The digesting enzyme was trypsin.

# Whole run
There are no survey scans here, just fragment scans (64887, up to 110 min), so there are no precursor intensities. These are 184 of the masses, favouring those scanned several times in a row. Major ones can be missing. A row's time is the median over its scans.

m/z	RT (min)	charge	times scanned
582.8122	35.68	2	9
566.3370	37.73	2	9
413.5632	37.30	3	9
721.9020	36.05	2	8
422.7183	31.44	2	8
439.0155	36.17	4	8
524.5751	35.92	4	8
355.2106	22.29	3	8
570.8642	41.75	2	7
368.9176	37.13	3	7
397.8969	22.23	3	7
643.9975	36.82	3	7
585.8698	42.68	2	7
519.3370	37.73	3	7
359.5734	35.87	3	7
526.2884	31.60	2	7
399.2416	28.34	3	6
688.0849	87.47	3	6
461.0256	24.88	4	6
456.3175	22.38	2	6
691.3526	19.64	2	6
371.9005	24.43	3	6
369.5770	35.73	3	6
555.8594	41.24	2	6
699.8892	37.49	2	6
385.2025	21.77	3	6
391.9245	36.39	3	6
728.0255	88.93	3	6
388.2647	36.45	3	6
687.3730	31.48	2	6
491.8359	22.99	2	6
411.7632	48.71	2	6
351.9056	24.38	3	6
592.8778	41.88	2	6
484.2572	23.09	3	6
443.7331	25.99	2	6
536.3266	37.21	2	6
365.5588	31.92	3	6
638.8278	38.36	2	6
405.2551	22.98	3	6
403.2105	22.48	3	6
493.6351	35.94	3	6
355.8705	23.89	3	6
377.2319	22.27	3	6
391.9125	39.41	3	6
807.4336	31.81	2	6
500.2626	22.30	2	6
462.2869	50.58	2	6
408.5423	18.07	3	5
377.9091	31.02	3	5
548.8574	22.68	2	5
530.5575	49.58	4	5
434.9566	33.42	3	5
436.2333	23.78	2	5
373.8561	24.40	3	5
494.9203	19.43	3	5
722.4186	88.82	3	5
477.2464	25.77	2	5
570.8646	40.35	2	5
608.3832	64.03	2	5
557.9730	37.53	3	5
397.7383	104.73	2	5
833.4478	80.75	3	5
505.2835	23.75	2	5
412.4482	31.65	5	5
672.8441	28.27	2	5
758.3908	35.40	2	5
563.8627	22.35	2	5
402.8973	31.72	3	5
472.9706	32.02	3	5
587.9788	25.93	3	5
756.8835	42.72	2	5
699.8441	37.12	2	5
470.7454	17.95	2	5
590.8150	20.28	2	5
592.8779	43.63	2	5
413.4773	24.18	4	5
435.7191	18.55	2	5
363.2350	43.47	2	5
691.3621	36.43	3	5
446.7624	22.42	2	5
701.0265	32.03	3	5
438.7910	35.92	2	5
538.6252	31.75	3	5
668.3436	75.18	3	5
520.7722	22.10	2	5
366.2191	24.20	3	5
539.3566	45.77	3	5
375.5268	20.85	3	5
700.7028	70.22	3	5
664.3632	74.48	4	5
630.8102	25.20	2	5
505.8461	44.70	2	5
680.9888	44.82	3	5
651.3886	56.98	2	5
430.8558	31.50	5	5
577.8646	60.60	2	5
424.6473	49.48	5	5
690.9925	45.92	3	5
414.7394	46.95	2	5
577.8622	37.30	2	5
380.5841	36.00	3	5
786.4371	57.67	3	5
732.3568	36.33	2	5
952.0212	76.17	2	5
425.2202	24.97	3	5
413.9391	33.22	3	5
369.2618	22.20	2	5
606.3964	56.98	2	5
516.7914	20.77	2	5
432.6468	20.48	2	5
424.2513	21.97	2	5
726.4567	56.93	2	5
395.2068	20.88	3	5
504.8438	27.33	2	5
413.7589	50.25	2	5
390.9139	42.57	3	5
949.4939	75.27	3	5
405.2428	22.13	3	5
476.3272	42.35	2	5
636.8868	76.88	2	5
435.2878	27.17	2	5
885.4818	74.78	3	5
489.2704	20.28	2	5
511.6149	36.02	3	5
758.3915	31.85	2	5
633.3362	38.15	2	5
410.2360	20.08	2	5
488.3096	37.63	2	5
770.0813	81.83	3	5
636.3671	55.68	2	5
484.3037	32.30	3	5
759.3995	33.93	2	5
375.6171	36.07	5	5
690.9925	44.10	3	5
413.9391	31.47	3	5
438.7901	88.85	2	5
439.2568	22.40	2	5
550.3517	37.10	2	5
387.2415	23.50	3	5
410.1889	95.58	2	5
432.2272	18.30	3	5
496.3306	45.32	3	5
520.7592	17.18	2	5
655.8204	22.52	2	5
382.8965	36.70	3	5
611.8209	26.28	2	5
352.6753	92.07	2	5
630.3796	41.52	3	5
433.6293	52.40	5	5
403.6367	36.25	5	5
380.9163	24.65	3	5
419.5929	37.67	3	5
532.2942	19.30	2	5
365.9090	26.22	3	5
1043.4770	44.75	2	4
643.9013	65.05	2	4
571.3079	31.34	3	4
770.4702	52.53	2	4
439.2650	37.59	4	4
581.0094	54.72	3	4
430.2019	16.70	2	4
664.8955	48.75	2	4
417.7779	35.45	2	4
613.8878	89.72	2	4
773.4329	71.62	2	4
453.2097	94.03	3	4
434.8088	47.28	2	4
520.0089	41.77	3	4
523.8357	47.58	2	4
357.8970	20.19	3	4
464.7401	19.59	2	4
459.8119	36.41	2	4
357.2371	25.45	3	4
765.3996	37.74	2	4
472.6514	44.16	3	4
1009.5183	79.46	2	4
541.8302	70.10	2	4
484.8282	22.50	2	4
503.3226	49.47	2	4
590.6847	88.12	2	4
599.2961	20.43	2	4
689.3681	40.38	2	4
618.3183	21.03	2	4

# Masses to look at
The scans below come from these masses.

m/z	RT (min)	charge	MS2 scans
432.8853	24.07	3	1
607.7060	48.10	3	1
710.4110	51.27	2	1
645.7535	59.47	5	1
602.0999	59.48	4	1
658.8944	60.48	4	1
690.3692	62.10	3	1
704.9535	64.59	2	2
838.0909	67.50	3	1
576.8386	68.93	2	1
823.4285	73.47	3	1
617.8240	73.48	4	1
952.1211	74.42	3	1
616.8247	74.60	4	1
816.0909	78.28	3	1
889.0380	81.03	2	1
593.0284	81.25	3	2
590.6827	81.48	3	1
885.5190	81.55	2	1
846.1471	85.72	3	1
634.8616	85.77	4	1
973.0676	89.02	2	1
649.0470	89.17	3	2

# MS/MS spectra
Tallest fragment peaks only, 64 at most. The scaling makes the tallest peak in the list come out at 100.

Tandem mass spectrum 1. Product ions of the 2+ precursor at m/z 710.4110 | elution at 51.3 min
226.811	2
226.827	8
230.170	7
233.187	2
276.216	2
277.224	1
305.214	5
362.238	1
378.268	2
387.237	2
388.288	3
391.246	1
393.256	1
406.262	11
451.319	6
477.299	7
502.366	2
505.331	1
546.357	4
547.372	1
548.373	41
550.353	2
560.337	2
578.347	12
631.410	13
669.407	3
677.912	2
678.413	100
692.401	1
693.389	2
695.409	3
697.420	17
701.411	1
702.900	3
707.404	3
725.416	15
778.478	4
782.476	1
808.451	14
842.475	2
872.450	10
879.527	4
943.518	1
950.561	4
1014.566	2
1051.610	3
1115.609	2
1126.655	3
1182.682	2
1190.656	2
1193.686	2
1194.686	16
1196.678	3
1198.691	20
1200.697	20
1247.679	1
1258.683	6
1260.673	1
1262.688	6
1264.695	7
Interpretation: [+304.2071]-TATFM[+15.9949]PK[+304.2071]
ID confidence: almost certain, 99%
Other candidates: nothing close
Peak identities:
  305.214 tag ion
  378.268 a1
  406.262 b1
  451.319 y1
  477.299 b2
  548.373 y2
  550.353 a3
  560.337 b3-H2O
  578.347 b3
  631.410 y3-CH4SO
  678.413 precursor-CH4SO^2
  695.409 y3
  697.420 a4
  701.411 precursor-H2O^2
  707.404 b4-H2O
  725.416 b4
  778.478 y4-CH4SO
  808.451 b5-CH4SO
  842.475 y4
  872.450 b5
  879.527 y5-CH4SO
  943.518 y5
  950.561 y6-CH4SO
  1014.566 y6

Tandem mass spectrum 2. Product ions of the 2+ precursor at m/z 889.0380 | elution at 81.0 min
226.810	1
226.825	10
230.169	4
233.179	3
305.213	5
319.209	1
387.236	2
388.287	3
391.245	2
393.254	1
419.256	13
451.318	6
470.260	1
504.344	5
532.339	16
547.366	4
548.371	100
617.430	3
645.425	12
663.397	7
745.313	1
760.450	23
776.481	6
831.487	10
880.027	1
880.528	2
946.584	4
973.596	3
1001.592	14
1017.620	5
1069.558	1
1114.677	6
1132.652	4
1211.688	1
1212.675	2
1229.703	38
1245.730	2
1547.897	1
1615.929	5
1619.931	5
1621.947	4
Interpretation: [+304.2071]-NLIDAGILDPK[+304.2071]
ID confidence: almost certain, 99%
Other candidates: nothing close
Peak identities:
  305.213 tag ion
  419.256 b1
  451.318 y1
  504.344 a2
  532.339 b2
  548.371 y2
  617.430 a3
  645.425 b3
  663.397 y3
  760.450 b4
  776.481 y4
  831.487 b5
  880.027 precursor-H2O^2
  880.528 precursor-NH3^2
  946.584 y6
  973.596 a7
  1001.592 b7
  1017.620 y7
  1114.677 b8
  1132.652 y8
  1211.688 b9-H2O
  1212.675 b9-NH3
  1229.703 b9
  1245.730 y9

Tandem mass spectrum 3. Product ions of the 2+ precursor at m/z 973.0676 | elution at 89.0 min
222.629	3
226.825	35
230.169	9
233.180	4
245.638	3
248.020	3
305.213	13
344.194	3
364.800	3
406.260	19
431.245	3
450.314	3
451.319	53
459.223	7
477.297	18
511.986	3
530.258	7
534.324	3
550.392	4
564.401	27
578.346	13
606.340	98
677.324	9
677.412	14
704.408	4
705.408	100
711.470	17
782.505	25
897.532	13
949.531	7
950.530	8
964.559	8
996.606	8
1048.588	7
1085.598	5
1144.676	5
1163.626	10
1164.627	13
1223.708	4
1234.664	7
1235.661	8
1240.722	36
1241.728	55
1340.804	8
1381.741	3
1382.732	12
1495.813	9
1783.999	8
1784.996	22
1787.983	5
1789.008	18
Interpretation: [+304.2071]-TAEVPFVDAFIK[+304.2071]
ID confidence: almost certain, 99%
Other candidates: nothing close
Peak identities:
  305.213 tag ion
  344.194 internal VPF
  406.260 b1
  451.319 y1
  459.223 internal PFVD
  477.297 b2
  530.258 internal PFVDA
  564.401 y2
  578.346 a3
  606.340 b3
  677.324 internal PFVDAF
  677.412 a4
  705.408 b4
  711.470 y3
  782.505 y4
  897.532 y5
  949.531 b6
  950.530 b6 13C
  964.559 precursor-NH3^2
  996.606 y6
  1048.588 b7
  1163.626 b8
  1164.627 b8 13C
  1223.708 y8-NH3
  1234.664 b9
  1235.661 b9 13C
  1240.722 y8
  1381.741 b10

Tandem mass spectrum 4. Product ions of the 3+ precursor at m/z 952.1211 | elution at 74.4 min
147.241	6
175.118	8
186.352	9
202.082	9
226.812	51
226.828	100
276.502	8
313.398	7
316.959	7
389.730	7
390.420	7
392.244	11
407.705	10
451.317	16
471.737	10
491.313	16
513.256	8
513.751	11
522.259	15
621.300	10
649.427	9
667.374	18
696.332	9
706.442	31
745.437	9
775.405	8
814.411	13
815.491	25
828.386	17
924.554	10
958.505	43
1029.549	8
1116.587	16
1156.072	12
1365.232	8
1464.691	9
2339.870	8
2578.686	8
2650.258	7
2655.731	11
Interpretation: [+304.2071]-SFGAM[+15.9949]QTFNSSEMSAPQMQSVLR
ID confidence: highly likely, 90%
Other candidates: nothing close
Peak identities:
  175.118 y1
  392.244 b1
  667.374 b4
  814.411 b5
  958.505 y8
  1029.549 y9
  1116.587 y10

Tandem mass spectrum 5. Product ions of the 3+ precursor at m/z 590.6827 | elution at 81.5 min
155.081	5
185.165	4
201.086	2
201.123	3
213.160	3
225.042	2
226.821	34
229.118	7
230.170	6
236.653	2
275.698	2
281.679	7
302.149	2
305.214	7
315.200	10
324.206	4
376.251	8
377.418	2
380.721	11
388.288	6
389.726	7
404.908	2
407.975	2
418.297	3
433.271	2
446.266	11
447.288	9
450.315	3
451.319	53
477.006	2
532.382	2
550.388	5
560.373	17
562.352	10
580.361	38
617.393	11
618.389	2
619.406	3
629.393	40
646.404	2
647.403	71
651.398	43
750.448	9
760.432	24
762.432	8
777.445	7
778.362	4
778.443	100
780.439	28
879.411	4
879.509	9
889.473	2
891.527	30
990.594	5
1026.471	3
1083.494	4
Interpretation: [+304.2071]-AALSMIVEAEK[+304.2071]
ID confidence: almost certain, 99%
Other candidates: nothing close
Peak identities:
  185.165 internal IV-CO
  201.086 internal EA
  201.123 internal LS
  213.160 internal IV
  229.118 internal VE
  281.679 y2-H2O^2
  305.214 tag ion
  376.251 b1
  447.288 b2
  451.319 y1
  532.382 a3
  560.373 b3
  562.352 y2-H2O
  580.361 y2
  619.406 a4
  629.393 b4-H2O
  647.403 b4
  651.398 y3
  750.448 a5
  760.432 b5-H2O
  762.432 y4-H2O
  778.443 b5
  780.439 y4
  879.509 y5
  891.527 b6
  990.594 b7

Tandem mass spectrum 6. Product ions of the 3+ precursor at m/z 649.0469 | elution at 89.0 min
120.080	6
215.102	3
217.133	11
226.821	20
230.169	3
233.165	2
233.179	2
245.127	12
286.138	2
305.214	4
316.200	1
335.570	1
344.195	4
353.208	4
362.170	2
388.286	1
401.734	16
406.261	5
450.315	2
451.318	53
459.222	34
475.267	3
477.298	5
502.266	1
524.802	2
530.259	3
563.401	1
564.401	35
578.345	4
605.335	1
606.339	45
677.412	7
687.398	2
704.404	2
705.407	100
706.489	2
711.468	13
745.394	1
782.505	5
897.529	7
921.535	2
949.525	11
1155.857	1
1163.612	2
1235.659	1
The same neutral mass as scan 3, in a different charge state and at about the same time. Recurring here: scan 3's b4, b6, b8, y1, y2, y3, y4 and y5.
Interpretation: [+304.2071]-TAEVPFVDAFIK[+304.2071]
ID confidence: almost certain, 99%
Other candidates: nothing close
Peak identities:
  120.080 immonium F
  215.102 internal VD
  217.133 internal PF-CO
  245.127 internal PF
  286.138 internal VDA
  305.214 tag ion
  344.195 internal VPF
  362.170 internal FVD
  406.261 b1
  451.318 y1
  459.222 internal PFVD
  477.298 b2
  530.259 internal PFVDA
  564.401 y2
  578.345 a3
  606.339 b3
  677.412 a4
  687.398 b4-H2O
  705.407 b4
  711.468 y3
  782.505 y4
  897.529 y5
  921.535 a6
  949.525 b6
  1163.612 b8

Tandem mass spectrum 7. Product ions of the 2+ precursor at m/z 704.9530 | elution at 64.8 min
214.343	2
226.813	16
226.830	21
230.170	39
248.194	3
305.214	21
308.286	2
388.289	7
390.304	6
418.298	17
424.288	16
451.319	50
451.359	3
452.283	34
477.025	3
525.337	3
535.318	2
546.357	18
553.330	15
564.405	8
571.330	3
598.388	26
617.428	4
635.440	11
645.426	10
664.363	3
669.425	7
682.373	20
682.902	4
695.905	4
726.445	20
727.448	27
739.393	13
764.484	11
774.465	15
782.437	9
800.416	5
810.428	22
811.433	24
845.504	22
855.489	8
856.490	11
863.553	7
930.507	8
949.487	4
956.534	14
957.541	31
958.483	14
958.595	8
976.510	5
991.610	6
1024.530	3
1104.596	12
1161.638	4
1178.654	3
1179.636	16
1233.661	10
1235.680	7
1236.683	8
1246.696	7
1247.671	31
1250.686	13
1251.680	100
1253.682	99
Interpretation: [+304.2071]-LQVEAIK[+304.2071]
ID confidence: almost certain, 99%
Other candidates: nothing close
Peak identities:
  305.214 tag ion
  390.304 a1
  418.298 b1
  451.319 y1
  546.357 b2
  564.405 y2
  617.428 a3
  635.440 y3
  645.426 b3
  764.484 y4
  774.465 b4
  845.504 b5
  863.553 y5
  958.595 b6
  991.610 y6
Likely interfering peptide: [+304.2071]-FTEGAFK[+304.2071], charge 2, m/z 704.41; its peaks: b2 553.330, y2 598.388, y3 669.425, b3 682.373, y4 726.445, b4 739.393, b5 810.428, y5 855.489, y6 956.534

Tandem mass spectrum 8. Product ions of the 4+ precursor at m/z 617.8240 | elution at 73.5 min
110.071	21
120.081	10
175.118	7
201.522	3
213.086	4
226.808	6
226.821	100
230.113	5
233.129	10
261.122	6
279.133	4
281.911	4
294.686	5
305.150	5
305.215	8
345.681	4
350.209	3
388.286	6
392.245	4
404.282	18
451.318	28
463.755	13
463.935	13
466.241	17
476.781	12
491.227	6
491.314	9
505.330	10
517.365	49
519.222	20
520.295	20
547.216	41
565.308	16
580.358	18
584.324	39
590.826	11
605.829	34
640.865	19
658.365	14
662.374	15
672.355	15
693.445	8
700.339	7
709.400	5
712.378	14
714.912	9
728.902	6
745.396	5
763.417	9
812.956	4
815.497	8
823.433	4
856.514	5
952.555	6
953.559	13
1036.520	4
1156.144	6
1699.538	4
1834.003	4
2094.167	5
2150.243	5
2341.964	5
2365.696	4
Interpretation: [+304.2071]-SVPVQHPMYIDGQFVTW[+3.9949]R
ID confidence: highly likely, 90%
Other candidates: nothing close
Peak identities:
  110.071 immonium H
  120.081 immonium F
  175.118 y1
  305.215 tag ion
  392.245 b1
  466.241 y3
  476.781 b6^2
  491.314 b2
  565.308 y4
  590.826 b8^2
  672.355 b9^2
  712.378 y5
  728.902 b10^2
  815.497 b5
  823.433 precursor^3
  952.555 b6

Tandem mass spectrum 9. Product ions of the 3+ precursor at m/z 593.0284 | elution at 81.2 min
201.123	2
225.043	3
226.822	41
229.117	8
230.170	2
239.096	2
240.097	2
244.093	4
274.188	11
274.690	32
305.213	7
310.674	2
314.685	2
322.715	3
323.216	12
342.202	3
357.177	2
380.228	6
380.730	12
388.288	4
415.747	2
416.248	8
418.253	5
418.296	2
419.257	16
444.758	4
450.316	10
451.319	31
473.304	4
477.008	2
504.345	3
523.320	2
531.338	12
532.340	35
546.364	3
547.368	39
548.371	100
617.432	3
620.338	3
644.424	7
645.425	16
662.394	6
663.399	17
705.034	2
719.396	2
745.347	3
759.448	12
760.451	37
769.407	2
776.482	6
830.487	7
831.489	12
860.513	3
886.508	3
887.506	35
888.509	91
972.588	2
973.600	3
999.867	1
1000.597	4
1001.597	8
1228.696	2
The same neutral mass as scan 2, in a different charge state and at about the same time. Shared peaks include that scan's b3, b4, b5, b7, y1, y2, y3 and y4.
Interpretation: [+304.2071]-NLIDAGILDPK[+304.2071]
ID confidence: almost certain, 99%
Other candidates: nothing close
Peak identities:
  201.123 internal ID-CO
  229.117 internal ID
  244.093 internal DAG
  274.690 y2^2
  305.213 tag ion
  342.202 internal LID
  357.177 internal IDAG
  380.228 y4-NH3^2
  419.257 b1
  451.319 y1
  504.345 a2
  532.340 b2
  548.371 y2
  617.432 a3
  645.425 b3
  663.399 y3
  760.451 b4
  776.482 y4
  831.489 b5
  860.513 a6
  888.509 b6
  973.600 a7
  1000.597 y7-NH3
  1001.597 b7

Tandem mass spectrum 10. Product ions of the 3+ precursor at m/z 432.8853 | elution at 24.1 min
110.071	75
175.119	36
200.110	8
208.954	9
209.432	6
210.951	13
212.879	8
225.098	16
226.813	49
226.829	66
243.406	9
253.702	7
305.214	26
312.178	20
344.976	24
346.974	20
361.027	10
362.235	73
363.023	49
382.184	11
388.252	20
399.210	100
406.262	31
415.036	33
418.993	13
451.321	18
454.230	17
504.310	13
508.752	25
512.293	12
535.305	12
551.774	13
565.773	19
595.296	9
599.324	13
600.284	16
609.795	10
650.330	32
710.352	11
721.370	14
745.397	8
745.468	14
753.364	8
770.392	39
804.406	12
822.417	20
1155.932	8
Interpretation: not identified

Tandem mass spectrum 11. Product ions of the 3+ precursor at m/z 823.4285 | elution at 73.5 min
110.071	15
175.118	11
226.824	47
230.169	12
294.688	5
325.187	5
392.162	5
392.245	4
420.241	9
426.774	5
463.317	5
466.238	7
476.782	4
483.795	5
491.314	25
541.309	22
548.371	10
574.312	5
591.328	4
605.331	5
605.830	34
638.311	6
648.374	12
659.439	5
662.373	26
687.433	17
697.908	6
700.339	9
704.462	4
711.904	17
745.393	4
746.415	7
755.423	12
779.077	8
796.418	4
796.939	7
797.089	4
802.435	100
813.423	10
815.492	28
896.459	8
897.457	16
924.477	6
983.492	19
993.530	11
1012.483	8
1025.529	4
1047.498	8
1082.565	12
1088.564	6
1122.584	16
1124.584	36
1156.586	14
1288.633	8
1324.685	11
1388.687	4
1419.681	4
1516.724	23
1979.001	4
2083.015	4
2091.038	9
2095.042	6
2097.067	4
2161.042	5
Same neutral mass as scan 8, in a different charge state and at about the same time. The peaks in common include that scan's b1, b2, b5, b6^2, y1 and y3.
Interpretation: [+304.2071]-SVPVQHPMYIDGQFVTW[+3.9949]R
ID confidence: highly likely, 85%
Other candidates: nothing close
Peak identities:
  110.071 immonium H
  175.118 y1
  325.187 internal PVQ
  392.162 internal PMY
  392.245 b1
  463.317 a2
  466.238 y3
  476.782 b6^2
  491.314 b2
  659.439 a4
  687.433 b4
  815.492 b5
  897.457 y7
  1012.483 y8
  1288.633 y10
  1419.681 y11
  1516.724 y12

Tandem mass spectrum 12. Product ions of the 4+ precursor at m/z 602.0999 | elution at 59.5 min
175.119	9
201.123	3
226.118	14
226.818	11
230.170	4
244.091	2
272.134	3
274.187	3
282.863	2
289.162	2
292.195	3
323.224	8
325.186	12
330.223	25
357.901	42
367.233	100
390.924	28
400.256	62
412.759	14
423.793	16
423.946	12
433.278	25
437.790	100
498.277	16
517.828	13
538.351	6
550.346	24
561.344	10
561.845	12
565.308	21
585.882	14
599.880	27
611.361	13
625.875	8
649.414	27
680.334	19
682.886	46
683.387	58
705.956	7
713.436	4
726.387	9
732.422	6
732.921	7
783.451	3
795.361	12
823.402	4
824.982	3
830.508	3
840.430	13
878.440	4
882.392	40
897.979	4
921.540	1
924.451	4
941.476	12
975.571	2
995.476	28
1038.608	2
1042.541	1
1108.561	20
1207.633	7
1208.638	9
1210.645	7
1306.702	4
Interpretation: [+304.2071]-K[+304.2071]HPQVVIISDDIYNR
ID confidence: almost certain, 99%
Other candidates: nothing close
Peak identities:
  175.119 y1
  201.123 internal IS
  226.118 internal PQ
  272.134 y2-NH3
  289.162 y2
  292.195 b2^3
  325.186 internal PQV
  367.233 b4^3
  400.256 b5^3
  433.278 b6^3
  437.790 b2^2
  550.346 b4^2
  565.308 y4
  599.880 b5^2
  649.414 b6^2
  680.334 y5
  705.956 b7^2
  795.361 y6
  882.392 y7
  995.476 y8
  1108.561 y9
  1207.633 y10
  1208.638 y10 13C
  1306.702 y11

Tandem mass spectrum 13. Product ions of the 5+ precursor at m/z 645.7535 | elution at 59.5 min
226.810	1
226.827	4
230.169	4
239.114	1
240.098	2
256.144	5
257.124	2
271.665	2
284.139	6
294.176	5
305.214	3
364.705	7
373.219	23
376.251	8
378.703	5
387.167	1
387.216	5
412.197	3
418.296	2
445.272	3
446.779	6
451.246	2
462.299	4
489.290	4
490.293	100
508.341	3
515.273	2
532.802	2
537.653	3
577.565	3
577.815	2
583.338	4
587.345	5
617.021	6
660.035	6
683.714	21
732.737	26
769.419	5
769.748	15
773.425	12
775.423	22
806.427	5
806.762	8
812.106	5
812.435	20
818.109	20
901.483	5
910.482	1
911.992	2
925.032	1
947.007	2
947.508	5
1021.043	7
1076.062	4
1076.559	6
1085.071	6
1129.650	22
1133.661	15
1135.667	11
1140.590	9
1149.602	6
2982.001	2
Interpretation: [+304.2071]-ANPWQQFAETHNK[+304.2071]GDRVEGK[+304.2071]
ID confidence: almost certain, 99%
Other candidates: nothing close
Peak identities:
  239.114 internal TH
  256.144 internal PW-CO
  257.124 internal QQ
  284.139 internal PW
  305.214 tag ion
  376.251 b1
  412.197 internal PWQ
  446.779 y5^2
  462.299 a2
  490.293 b2
  508.341 y2
  532.802 y7^2
  537.653 y9^3
  583.338 y10^3
  587.345 b3
  617.021 y11^3
  660.035 y12^3
  683.714 y13^3
  732.737 y14^3
  773.425 b4
  775.423 y15^3
  818.109 y16^3
  901.483 b5
  925.032 y11^2

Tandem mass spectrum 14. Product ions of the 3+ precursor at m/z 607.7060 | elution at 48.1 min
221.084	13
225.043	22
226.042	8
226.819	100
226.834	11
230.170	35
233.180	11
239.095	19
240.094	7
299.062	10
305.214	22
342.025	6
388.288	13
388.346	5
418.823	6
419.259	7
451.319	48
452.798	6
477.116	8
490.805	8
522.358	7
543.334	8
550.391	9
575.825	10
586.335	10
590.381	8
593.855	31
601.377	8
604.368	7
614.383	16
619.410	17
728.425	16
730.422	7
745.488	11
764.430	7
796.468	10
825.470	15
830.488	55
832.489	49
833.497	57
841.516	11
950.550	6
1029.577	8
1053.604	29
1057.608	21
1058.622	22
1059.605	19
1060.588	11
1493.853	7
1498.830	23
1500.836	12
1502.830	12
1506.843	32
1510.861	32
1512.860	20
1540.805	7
Interpretation: [+304.2071]-NEK[+304.2071]LNYK[+304.2071]
ID confidence: highly likely, 90%
Other candidates: nothing close
Peak identities:
  305.214 tag ion
  419.259 b1
  451.319 y1
  490.805 b3^2
  604.368 b5^2
  614.383 y2
  728.425 y3
  841.516 y4

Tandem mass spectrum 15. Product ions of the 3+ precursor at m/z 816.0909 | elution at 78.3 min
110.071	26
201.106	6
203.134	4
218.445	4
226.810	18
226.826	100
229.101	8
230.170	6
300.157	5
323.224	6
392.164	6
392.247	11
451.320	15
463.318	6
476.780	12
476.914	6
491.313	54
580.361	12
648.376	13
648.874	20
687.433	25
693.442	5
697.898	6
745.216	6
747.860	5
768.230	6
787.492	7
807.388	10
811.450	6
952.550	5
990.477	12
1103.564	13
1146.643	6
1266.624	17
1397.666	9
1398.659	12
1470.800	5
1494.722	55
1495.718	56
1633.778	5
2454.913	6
Interpretation: [+304.2071]-SVPVQHPMYID[-18.0106]GQFVTWR
ID confidence: less likely, 20%
Other candidates: [+304.2071]-SVPVQHPMYIDGQFVT[-18.0106]WR (less likely, 15%)
The peaks do not settle the modification site.
Peak identities, taking the likeliest candidate:
  110.071 immonium H
  201.106 internal PM-CO
  229.101 internal PM
  392.164 internal PMY
  392.247 b1
  463.318 a2
  476.780 b6^2
  491.313 b2
  687.433 b4
  747.860 y12^2
  807.388 y13-H2O^2
  952.550 b6
  990.477 y8
  1103.564 y9
  1266.624 y10
  1397.666 y11
  1398.659 y11 13C
  1494.722 y12
  1495.718 y12 13C

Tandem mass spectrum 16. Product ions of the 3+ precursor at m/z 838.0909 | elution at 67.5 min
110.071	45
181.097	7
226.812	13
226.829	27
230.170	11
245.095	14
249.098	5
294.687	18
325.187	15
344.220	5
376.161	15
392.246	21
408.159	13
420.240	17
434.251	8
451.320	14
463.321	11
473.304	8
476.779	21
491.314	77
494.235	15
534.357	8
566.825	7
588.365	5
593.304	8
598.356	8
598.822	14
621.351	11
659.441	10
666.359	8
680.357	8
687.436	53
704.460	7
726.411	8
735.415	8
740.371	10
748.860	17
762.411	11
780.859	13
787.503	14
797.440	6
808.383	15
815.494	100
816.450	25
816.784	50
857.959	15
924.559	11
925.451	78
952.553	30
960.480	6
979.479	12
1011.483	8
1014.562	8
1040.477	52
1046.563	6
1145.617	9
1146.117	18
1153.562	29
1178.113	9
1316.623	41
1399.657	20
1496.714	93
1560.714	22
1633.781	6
Compared with scan 8, the neutral mass is about 43.98 Da heavier. Recurring here: that scan's b1, b2, b5, b6 and b6^2.
Interpretation: [+304.2071]-SVPVQHPM[+15.9949]YIDGQFVTW[+31.9898]R
ID confidence: highly likely, 85%
Other candidates: nothing close
Peak identities:
  110.071 immonium H
  245.095 internal PM[+15.9949]
  325.187 internal PVQ
  376.161 y2-NH3
  392.246 b1
  408.159 internal PM[+15.9949]Y
  463.321 a2
  473.304 b2-H2O
  476.779 b6^2
  491.314 b2
  494.235 y3
  588.365 b3
  593.304 y4
  598.822 b8^2
  659.441 a4
  680.357 b9^2
  687.436 b4
  740.371 y5
  748.860 y12-CH4SO^2
  780.859 y12^2
  787.503 a5
  815.494 b5
  924.559 a6
  925.451 y7
  952.553 b6
  960.480 b14^2
  979.479 y16-CH4SO^2
  1011.483 y16^2
  1040.477 y8
  1153.562 y9
  1316.623 y10
  1399.657 y11-CH4SO
  1496.714 y12-CH4SO
  1560.714 y12
  1633.781 y13-CH4SO

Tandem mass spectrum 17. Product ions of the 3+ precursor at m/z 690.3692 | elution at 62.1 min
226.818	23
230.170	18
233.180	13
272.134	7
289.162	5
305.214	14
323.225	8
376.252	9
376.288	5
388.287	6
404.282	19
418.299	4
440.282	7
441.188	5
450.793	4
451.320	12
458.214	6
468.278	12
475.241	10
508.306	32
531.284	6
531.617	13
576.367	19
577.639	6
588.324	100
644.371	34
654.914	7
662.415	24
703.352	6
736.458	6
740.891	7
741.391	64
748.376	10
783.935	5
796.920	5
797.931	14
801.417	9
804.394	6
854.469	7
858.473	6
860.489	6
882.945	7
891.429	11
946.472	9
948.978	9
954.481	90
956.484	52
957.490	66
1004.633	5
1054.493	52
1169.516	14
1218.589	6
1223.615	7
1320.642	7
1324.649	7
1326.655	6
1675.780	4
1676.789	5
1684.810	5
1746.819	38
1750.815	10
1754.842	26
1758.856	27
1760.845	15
Interpretation: [+304.2071]-YK[+304.2071]DYSTDIWNR
ID confidence: almost certain, 99%
Other candidates: nothing close
Peak identities:
  272.134 y2-NH3
  289.162 y2
  305.214 tag ion
  440.282 a1
  450.793 b2^2
  458.214 y3-NH3
  468.278 b1
  475.241 y3
  508.306 b3^2
  588.324 y4
  703.352 y5
  741.391 b7^2
  797.931 b8^2
  801.417 y10^2
  804.394 y6
  891.429 y7
  1054.493 y8
  1169.516 y9

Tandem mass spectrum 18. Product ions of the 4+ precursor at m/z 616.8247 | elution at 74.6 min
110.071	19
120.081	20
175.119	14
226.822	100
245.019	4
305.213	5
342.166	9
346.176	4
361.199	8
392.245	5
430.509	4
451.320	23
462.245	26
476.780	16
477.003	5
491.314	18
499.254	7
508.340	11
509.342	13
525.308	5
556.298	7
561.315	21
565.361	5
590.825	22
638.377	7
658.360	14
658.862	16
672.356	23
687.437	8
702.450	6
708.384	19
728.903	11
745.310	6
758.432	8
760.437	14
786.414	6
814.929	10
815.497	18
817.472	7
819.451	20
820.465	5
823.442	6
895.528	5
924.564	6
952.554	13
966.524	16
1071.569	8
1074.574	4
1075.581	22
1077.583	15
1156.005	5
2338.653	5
Relative to scan 11, the neutral mass is about 3.99 Da lighter. The peaks in common include that scan's b1, b2, b4, b5, b6^2 and y1. Shifted by that mass: scan 11's y3 to 462.245.
Interpretation: [+304.2071]-SVPVQHPMYIDGQFVTWR
ID confidence: almost certain, 99%
Other candidates: nothing close
Peak identities:
  110.071 immonium H
  120.081 immonium F
  175.119 y1
  305.213 tag ion
  361.199 y2
  392.245 b1
  462.245 y3
  476.780 b6^2
  491.314 b2
  525.308 b7^2
  561.315 y4
  590.825 b8^2
  672.356 b9^2
  687.437 b4
  708.384 y5
  728.903 b10^2
  786.414 b11^2
  814.929 b12^2
  815.497 b5
  924.564 a6
  952.554 b6

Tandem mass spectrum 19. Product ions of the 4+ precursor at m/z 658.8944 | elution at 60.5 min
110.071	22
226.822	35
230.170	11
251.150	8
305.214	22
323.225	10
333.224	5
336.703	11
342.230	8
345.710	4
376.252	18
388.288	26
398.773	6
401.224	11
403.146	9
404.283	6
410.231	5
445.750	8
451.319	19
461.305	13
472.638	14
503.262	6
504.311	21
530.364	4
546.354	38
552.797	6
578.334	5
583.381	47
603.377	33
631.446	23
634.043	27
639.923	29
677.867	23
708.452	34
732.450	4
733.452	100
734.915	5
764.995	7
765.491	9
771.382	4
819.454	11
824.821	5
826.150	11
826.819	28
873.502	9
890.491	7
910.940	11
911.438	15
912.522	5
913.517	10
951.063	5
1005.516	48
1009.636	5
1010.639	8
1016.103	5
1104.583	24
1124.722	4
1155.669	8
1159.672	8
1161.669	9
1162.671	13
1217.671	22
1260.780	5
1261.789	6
Interpretation: [+304.2071]-AQVSEADVIHLK[+304.2071]PGQK[+304.2071]
ID confidence: almost certain, 99%
Other candidates: nothing close
Peak identities:
  110.071 immonium H
  251.150 internal IH
  305.214 tag ion
  376.252 b1
  403.146 internal SEAD
  451.319 y1
  472.638 y7^3
  504.311 b2
  530.364 internal K[+304.2071]P
  583.381 y5^2
  603.377 b3
  634.043 b12^3
  639.923 y6^2
  677.867 b10^2
  708.452 y7^2
  733.452 y4
  764.995 y8^2
  765.491 y8^2 13C
  819.454 b5
  890.491 b6
  1005.516 b7
  1104.583 b8
  1217.671 b9

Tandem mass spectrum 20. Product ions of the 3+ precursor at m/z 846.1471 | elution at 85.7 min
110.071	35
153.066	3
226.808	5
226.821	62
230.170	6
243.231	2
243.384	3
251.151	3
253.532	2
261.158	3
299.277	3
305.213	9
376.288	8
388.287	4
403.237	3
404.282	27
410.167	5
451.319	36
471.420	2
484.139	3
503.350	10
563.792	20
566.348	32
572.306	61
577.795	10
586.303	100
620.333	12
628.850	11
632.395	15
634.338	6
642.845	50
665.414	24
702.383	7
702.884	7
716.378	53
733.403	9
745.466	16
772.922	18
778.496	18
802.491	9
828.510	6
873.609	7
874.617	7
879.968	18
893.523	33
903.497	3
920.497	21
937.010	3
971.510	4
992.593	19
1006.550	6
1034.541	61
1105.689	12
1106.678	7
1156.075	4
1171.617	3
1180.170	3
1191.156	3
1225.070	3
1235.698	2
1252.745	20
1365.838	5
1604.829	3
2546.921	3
Interpretation: [+304.2071]-VVSGGTDNHLFLVDLVDK[+304.2071]
ID confidence: almost certain, 99%
Other candidates: nothing close
Peak identities:
  110.071 immonium H
  251.151 internal HL
  261.158 internal LF
  305.213 tag ion
  376.288 a1
  404.282 b1
  451.319 y1
  503.350 b2
  566.348 y2
  577.795 b9-NH3^2
  586.303 b9^2
  634.338 b10-NH3^2
  642.845 b10^2
  665.414 y3
  716.378 b11^2
  772.922 b12^2
  778.496 y4
  879.968 b14^2
  893.523 y5
  920.497 b7
  937.010 y14-NH3^2
  992.593 y6
  1006.550 a8
  1034.541 b8
  1252.745 y8
  1365.838 y9

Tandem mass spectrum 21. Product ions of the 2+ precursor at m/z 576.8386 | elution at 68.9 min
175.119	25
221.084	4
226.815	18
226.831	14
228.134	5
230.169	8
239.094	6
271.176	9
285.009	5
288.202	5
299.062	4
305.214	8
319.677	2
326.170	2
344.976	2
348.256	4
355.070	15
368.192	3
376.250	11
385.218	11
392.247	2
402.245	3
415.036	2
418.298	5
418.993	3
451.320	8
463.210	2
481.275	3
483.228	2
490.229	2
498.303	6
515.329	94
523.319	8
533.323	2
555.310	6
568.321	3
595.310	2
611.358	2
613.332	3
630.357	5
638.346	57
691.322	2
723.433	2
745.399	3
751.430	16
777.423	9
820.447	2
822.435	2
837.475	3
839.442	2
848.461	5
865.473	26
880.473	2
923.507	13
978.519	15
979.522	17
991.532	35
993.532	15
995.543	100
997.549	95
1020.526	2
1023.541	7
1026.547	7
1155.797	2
Interpretation: [+304.2071]-AFDLNLR
ID confidence: almost certain, 99%
Other candidates: nothing close
Peak identities:
  175.119 y1
  271.176 y2-NH3
  288.202 y2
  305.214 tag ion
  348.256 a1
  376.250 b1
  385.218 y3-NH3
  402.245 y3
  490.229 internal FDLN
  498.303 y4-NH3
  515.329 y4
  523.319 b2
  568.321 precursor-NH3^2
  613.332 y5-NH3
  630.357 y5
  638.346 b3
  723.433 a4
  751.430 b4
  777.423 y6
  837.475 a5
  865.473 b5

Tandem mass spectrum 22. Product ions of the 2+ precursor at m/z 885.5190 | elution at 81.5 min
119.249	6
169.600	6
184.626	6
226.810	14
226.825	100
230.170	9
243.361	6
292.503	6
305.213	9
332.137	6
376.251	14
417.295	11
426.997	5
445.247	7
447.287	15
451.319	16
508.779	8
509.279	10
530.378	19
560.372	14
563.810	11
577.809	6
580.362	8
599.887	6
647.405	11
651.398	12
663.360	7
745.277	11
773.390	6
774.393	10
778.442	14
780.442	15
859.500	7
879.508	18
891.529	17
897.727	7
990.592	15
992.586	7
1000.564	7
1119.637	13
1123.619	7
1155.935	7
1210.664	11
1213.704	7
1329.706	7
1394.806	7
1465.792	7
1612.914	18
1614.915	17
Same neutral mass as scan 5, in a different charge state and at about the same time. Shared peaks include that scan's b5, b6, b7, y1, y2, y3, y4 and y5.
Interpretation: [+304.2071]-AALSMIVEAEK[+304.2071]
ID confidence: almost certain, 99%
Other candidates: nothing close
Peak identities:
  305.213 tag ion
  376.251 b1
  445.247 internal LSMI
  447.287 b2
  451.319 y1
  560.372 b3
  580.362 y2
  647.405 b4
  651.398 y3
  778.442 b5
  780.442 y4
  879.508 y5
  891.529 b6
  990.592 b7
  992.586 y6
  1119.637 b8
  1210.664 y8

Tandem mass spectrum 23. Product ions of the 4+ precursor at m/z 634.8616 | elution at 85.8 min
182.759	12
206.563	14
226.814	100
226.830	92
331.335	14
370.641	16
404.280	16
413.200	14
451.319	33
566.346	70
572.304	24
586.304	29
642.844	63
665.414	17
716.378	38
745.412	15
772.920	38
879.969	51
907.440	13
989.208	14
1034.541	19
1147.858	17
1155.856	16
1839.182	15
Same neutral mass as scan 20, in a different charge state and at about the same time. Shared peaks include scan 20's b9^2, b10^2, b11^2, b12^2, b14^2, y1, y2 and y3.
Interpretation: [+304.2071]-VVSGGTDNHLFLVDLVDK[+304.2071]
ID confidence: almost certain, 99%
Other candidates: nothing close
Peak identities:
  404.280 b1
  451.319 y1
  566.346 y2
  586.304 b9^2
  642.844 b10^2
  665.414 y3
  716.378 b11^2
  772.920 b12^2
  879.969 b14^2
  1034.541 b8

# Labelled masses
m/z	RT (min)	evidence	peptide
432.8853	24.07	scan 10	unknown
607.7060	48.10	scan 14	[+304.2071]-NEK[+304.2071]LNYK[+304.2071]
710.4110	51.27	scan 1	[+304.2071]-TATFM[+15.9949]PK[+304.2071]
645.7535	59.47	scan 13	[+304.2071]-ANPWQQFAETHNK[+304.2071]GDRVEGK[+304.2071]
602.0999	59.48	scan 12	[+304.2071]-K[+304.2071]HPQVVIISDDIYNR
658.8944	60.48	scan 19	[+304.2071]-AQVSEADVIHLK[+304.2071]PGQK[+304.2071]
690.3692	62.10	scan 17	[+304.2071]-YK[+304.2071]DYSTDIWNR
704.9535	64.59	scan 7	[+304.2071]-LQVEAIK[+304.2071]
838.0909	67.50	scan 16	[+304.2071]-SVPVQHPM[+15.9949]YIDGQFVTW[+31.9898]R
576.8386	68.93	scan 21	[+304.2071]-AFDLNLR
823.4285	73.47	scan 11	[+304.2071]-SVPVQHPMYIDGQFVTW[+3.9949]R
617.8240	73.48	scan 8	[+304.2071]-SVPVQHPMYIDGQFVTW[+3.9949]R
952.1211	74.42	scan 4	[+304.2071]-SFGAM[+15.9949]QTFNSSEMSAPQMQSVLR
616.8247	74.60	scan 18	[+304.2071]-SVPVQHPMYIDGQFVTWR
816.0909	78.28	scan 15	[+304.2071]-SVPVQHPMYID[-18.0106]GQFVTWR (only a guess)
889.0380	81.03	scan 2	[+304.2071]-NLIDAGILDPK[+304.2071]
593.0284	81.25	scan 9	[+304.2071]-NLIDAGILDPK[+304.2071]
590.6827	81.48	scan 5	[+304.2071]-AALSMIVEAEK[+304.2071]
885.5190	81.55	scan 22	[+304.2071]-AALSMIVEAEK[+304.2071]
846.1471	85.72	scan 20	[+304.2071]-VVSGGTDNHLFLVDLVDK[+304.2071]
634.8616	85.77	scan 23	[+304.2071]-VVSGGTDNHLFLVDLVDK[+304.2071]
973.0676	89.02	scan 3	[+304.2071]-TAEVPFVDAFIK[+304.2071]
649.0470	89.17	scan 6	[+304.2071]-TAEVPFVDAFIK[+304.2071]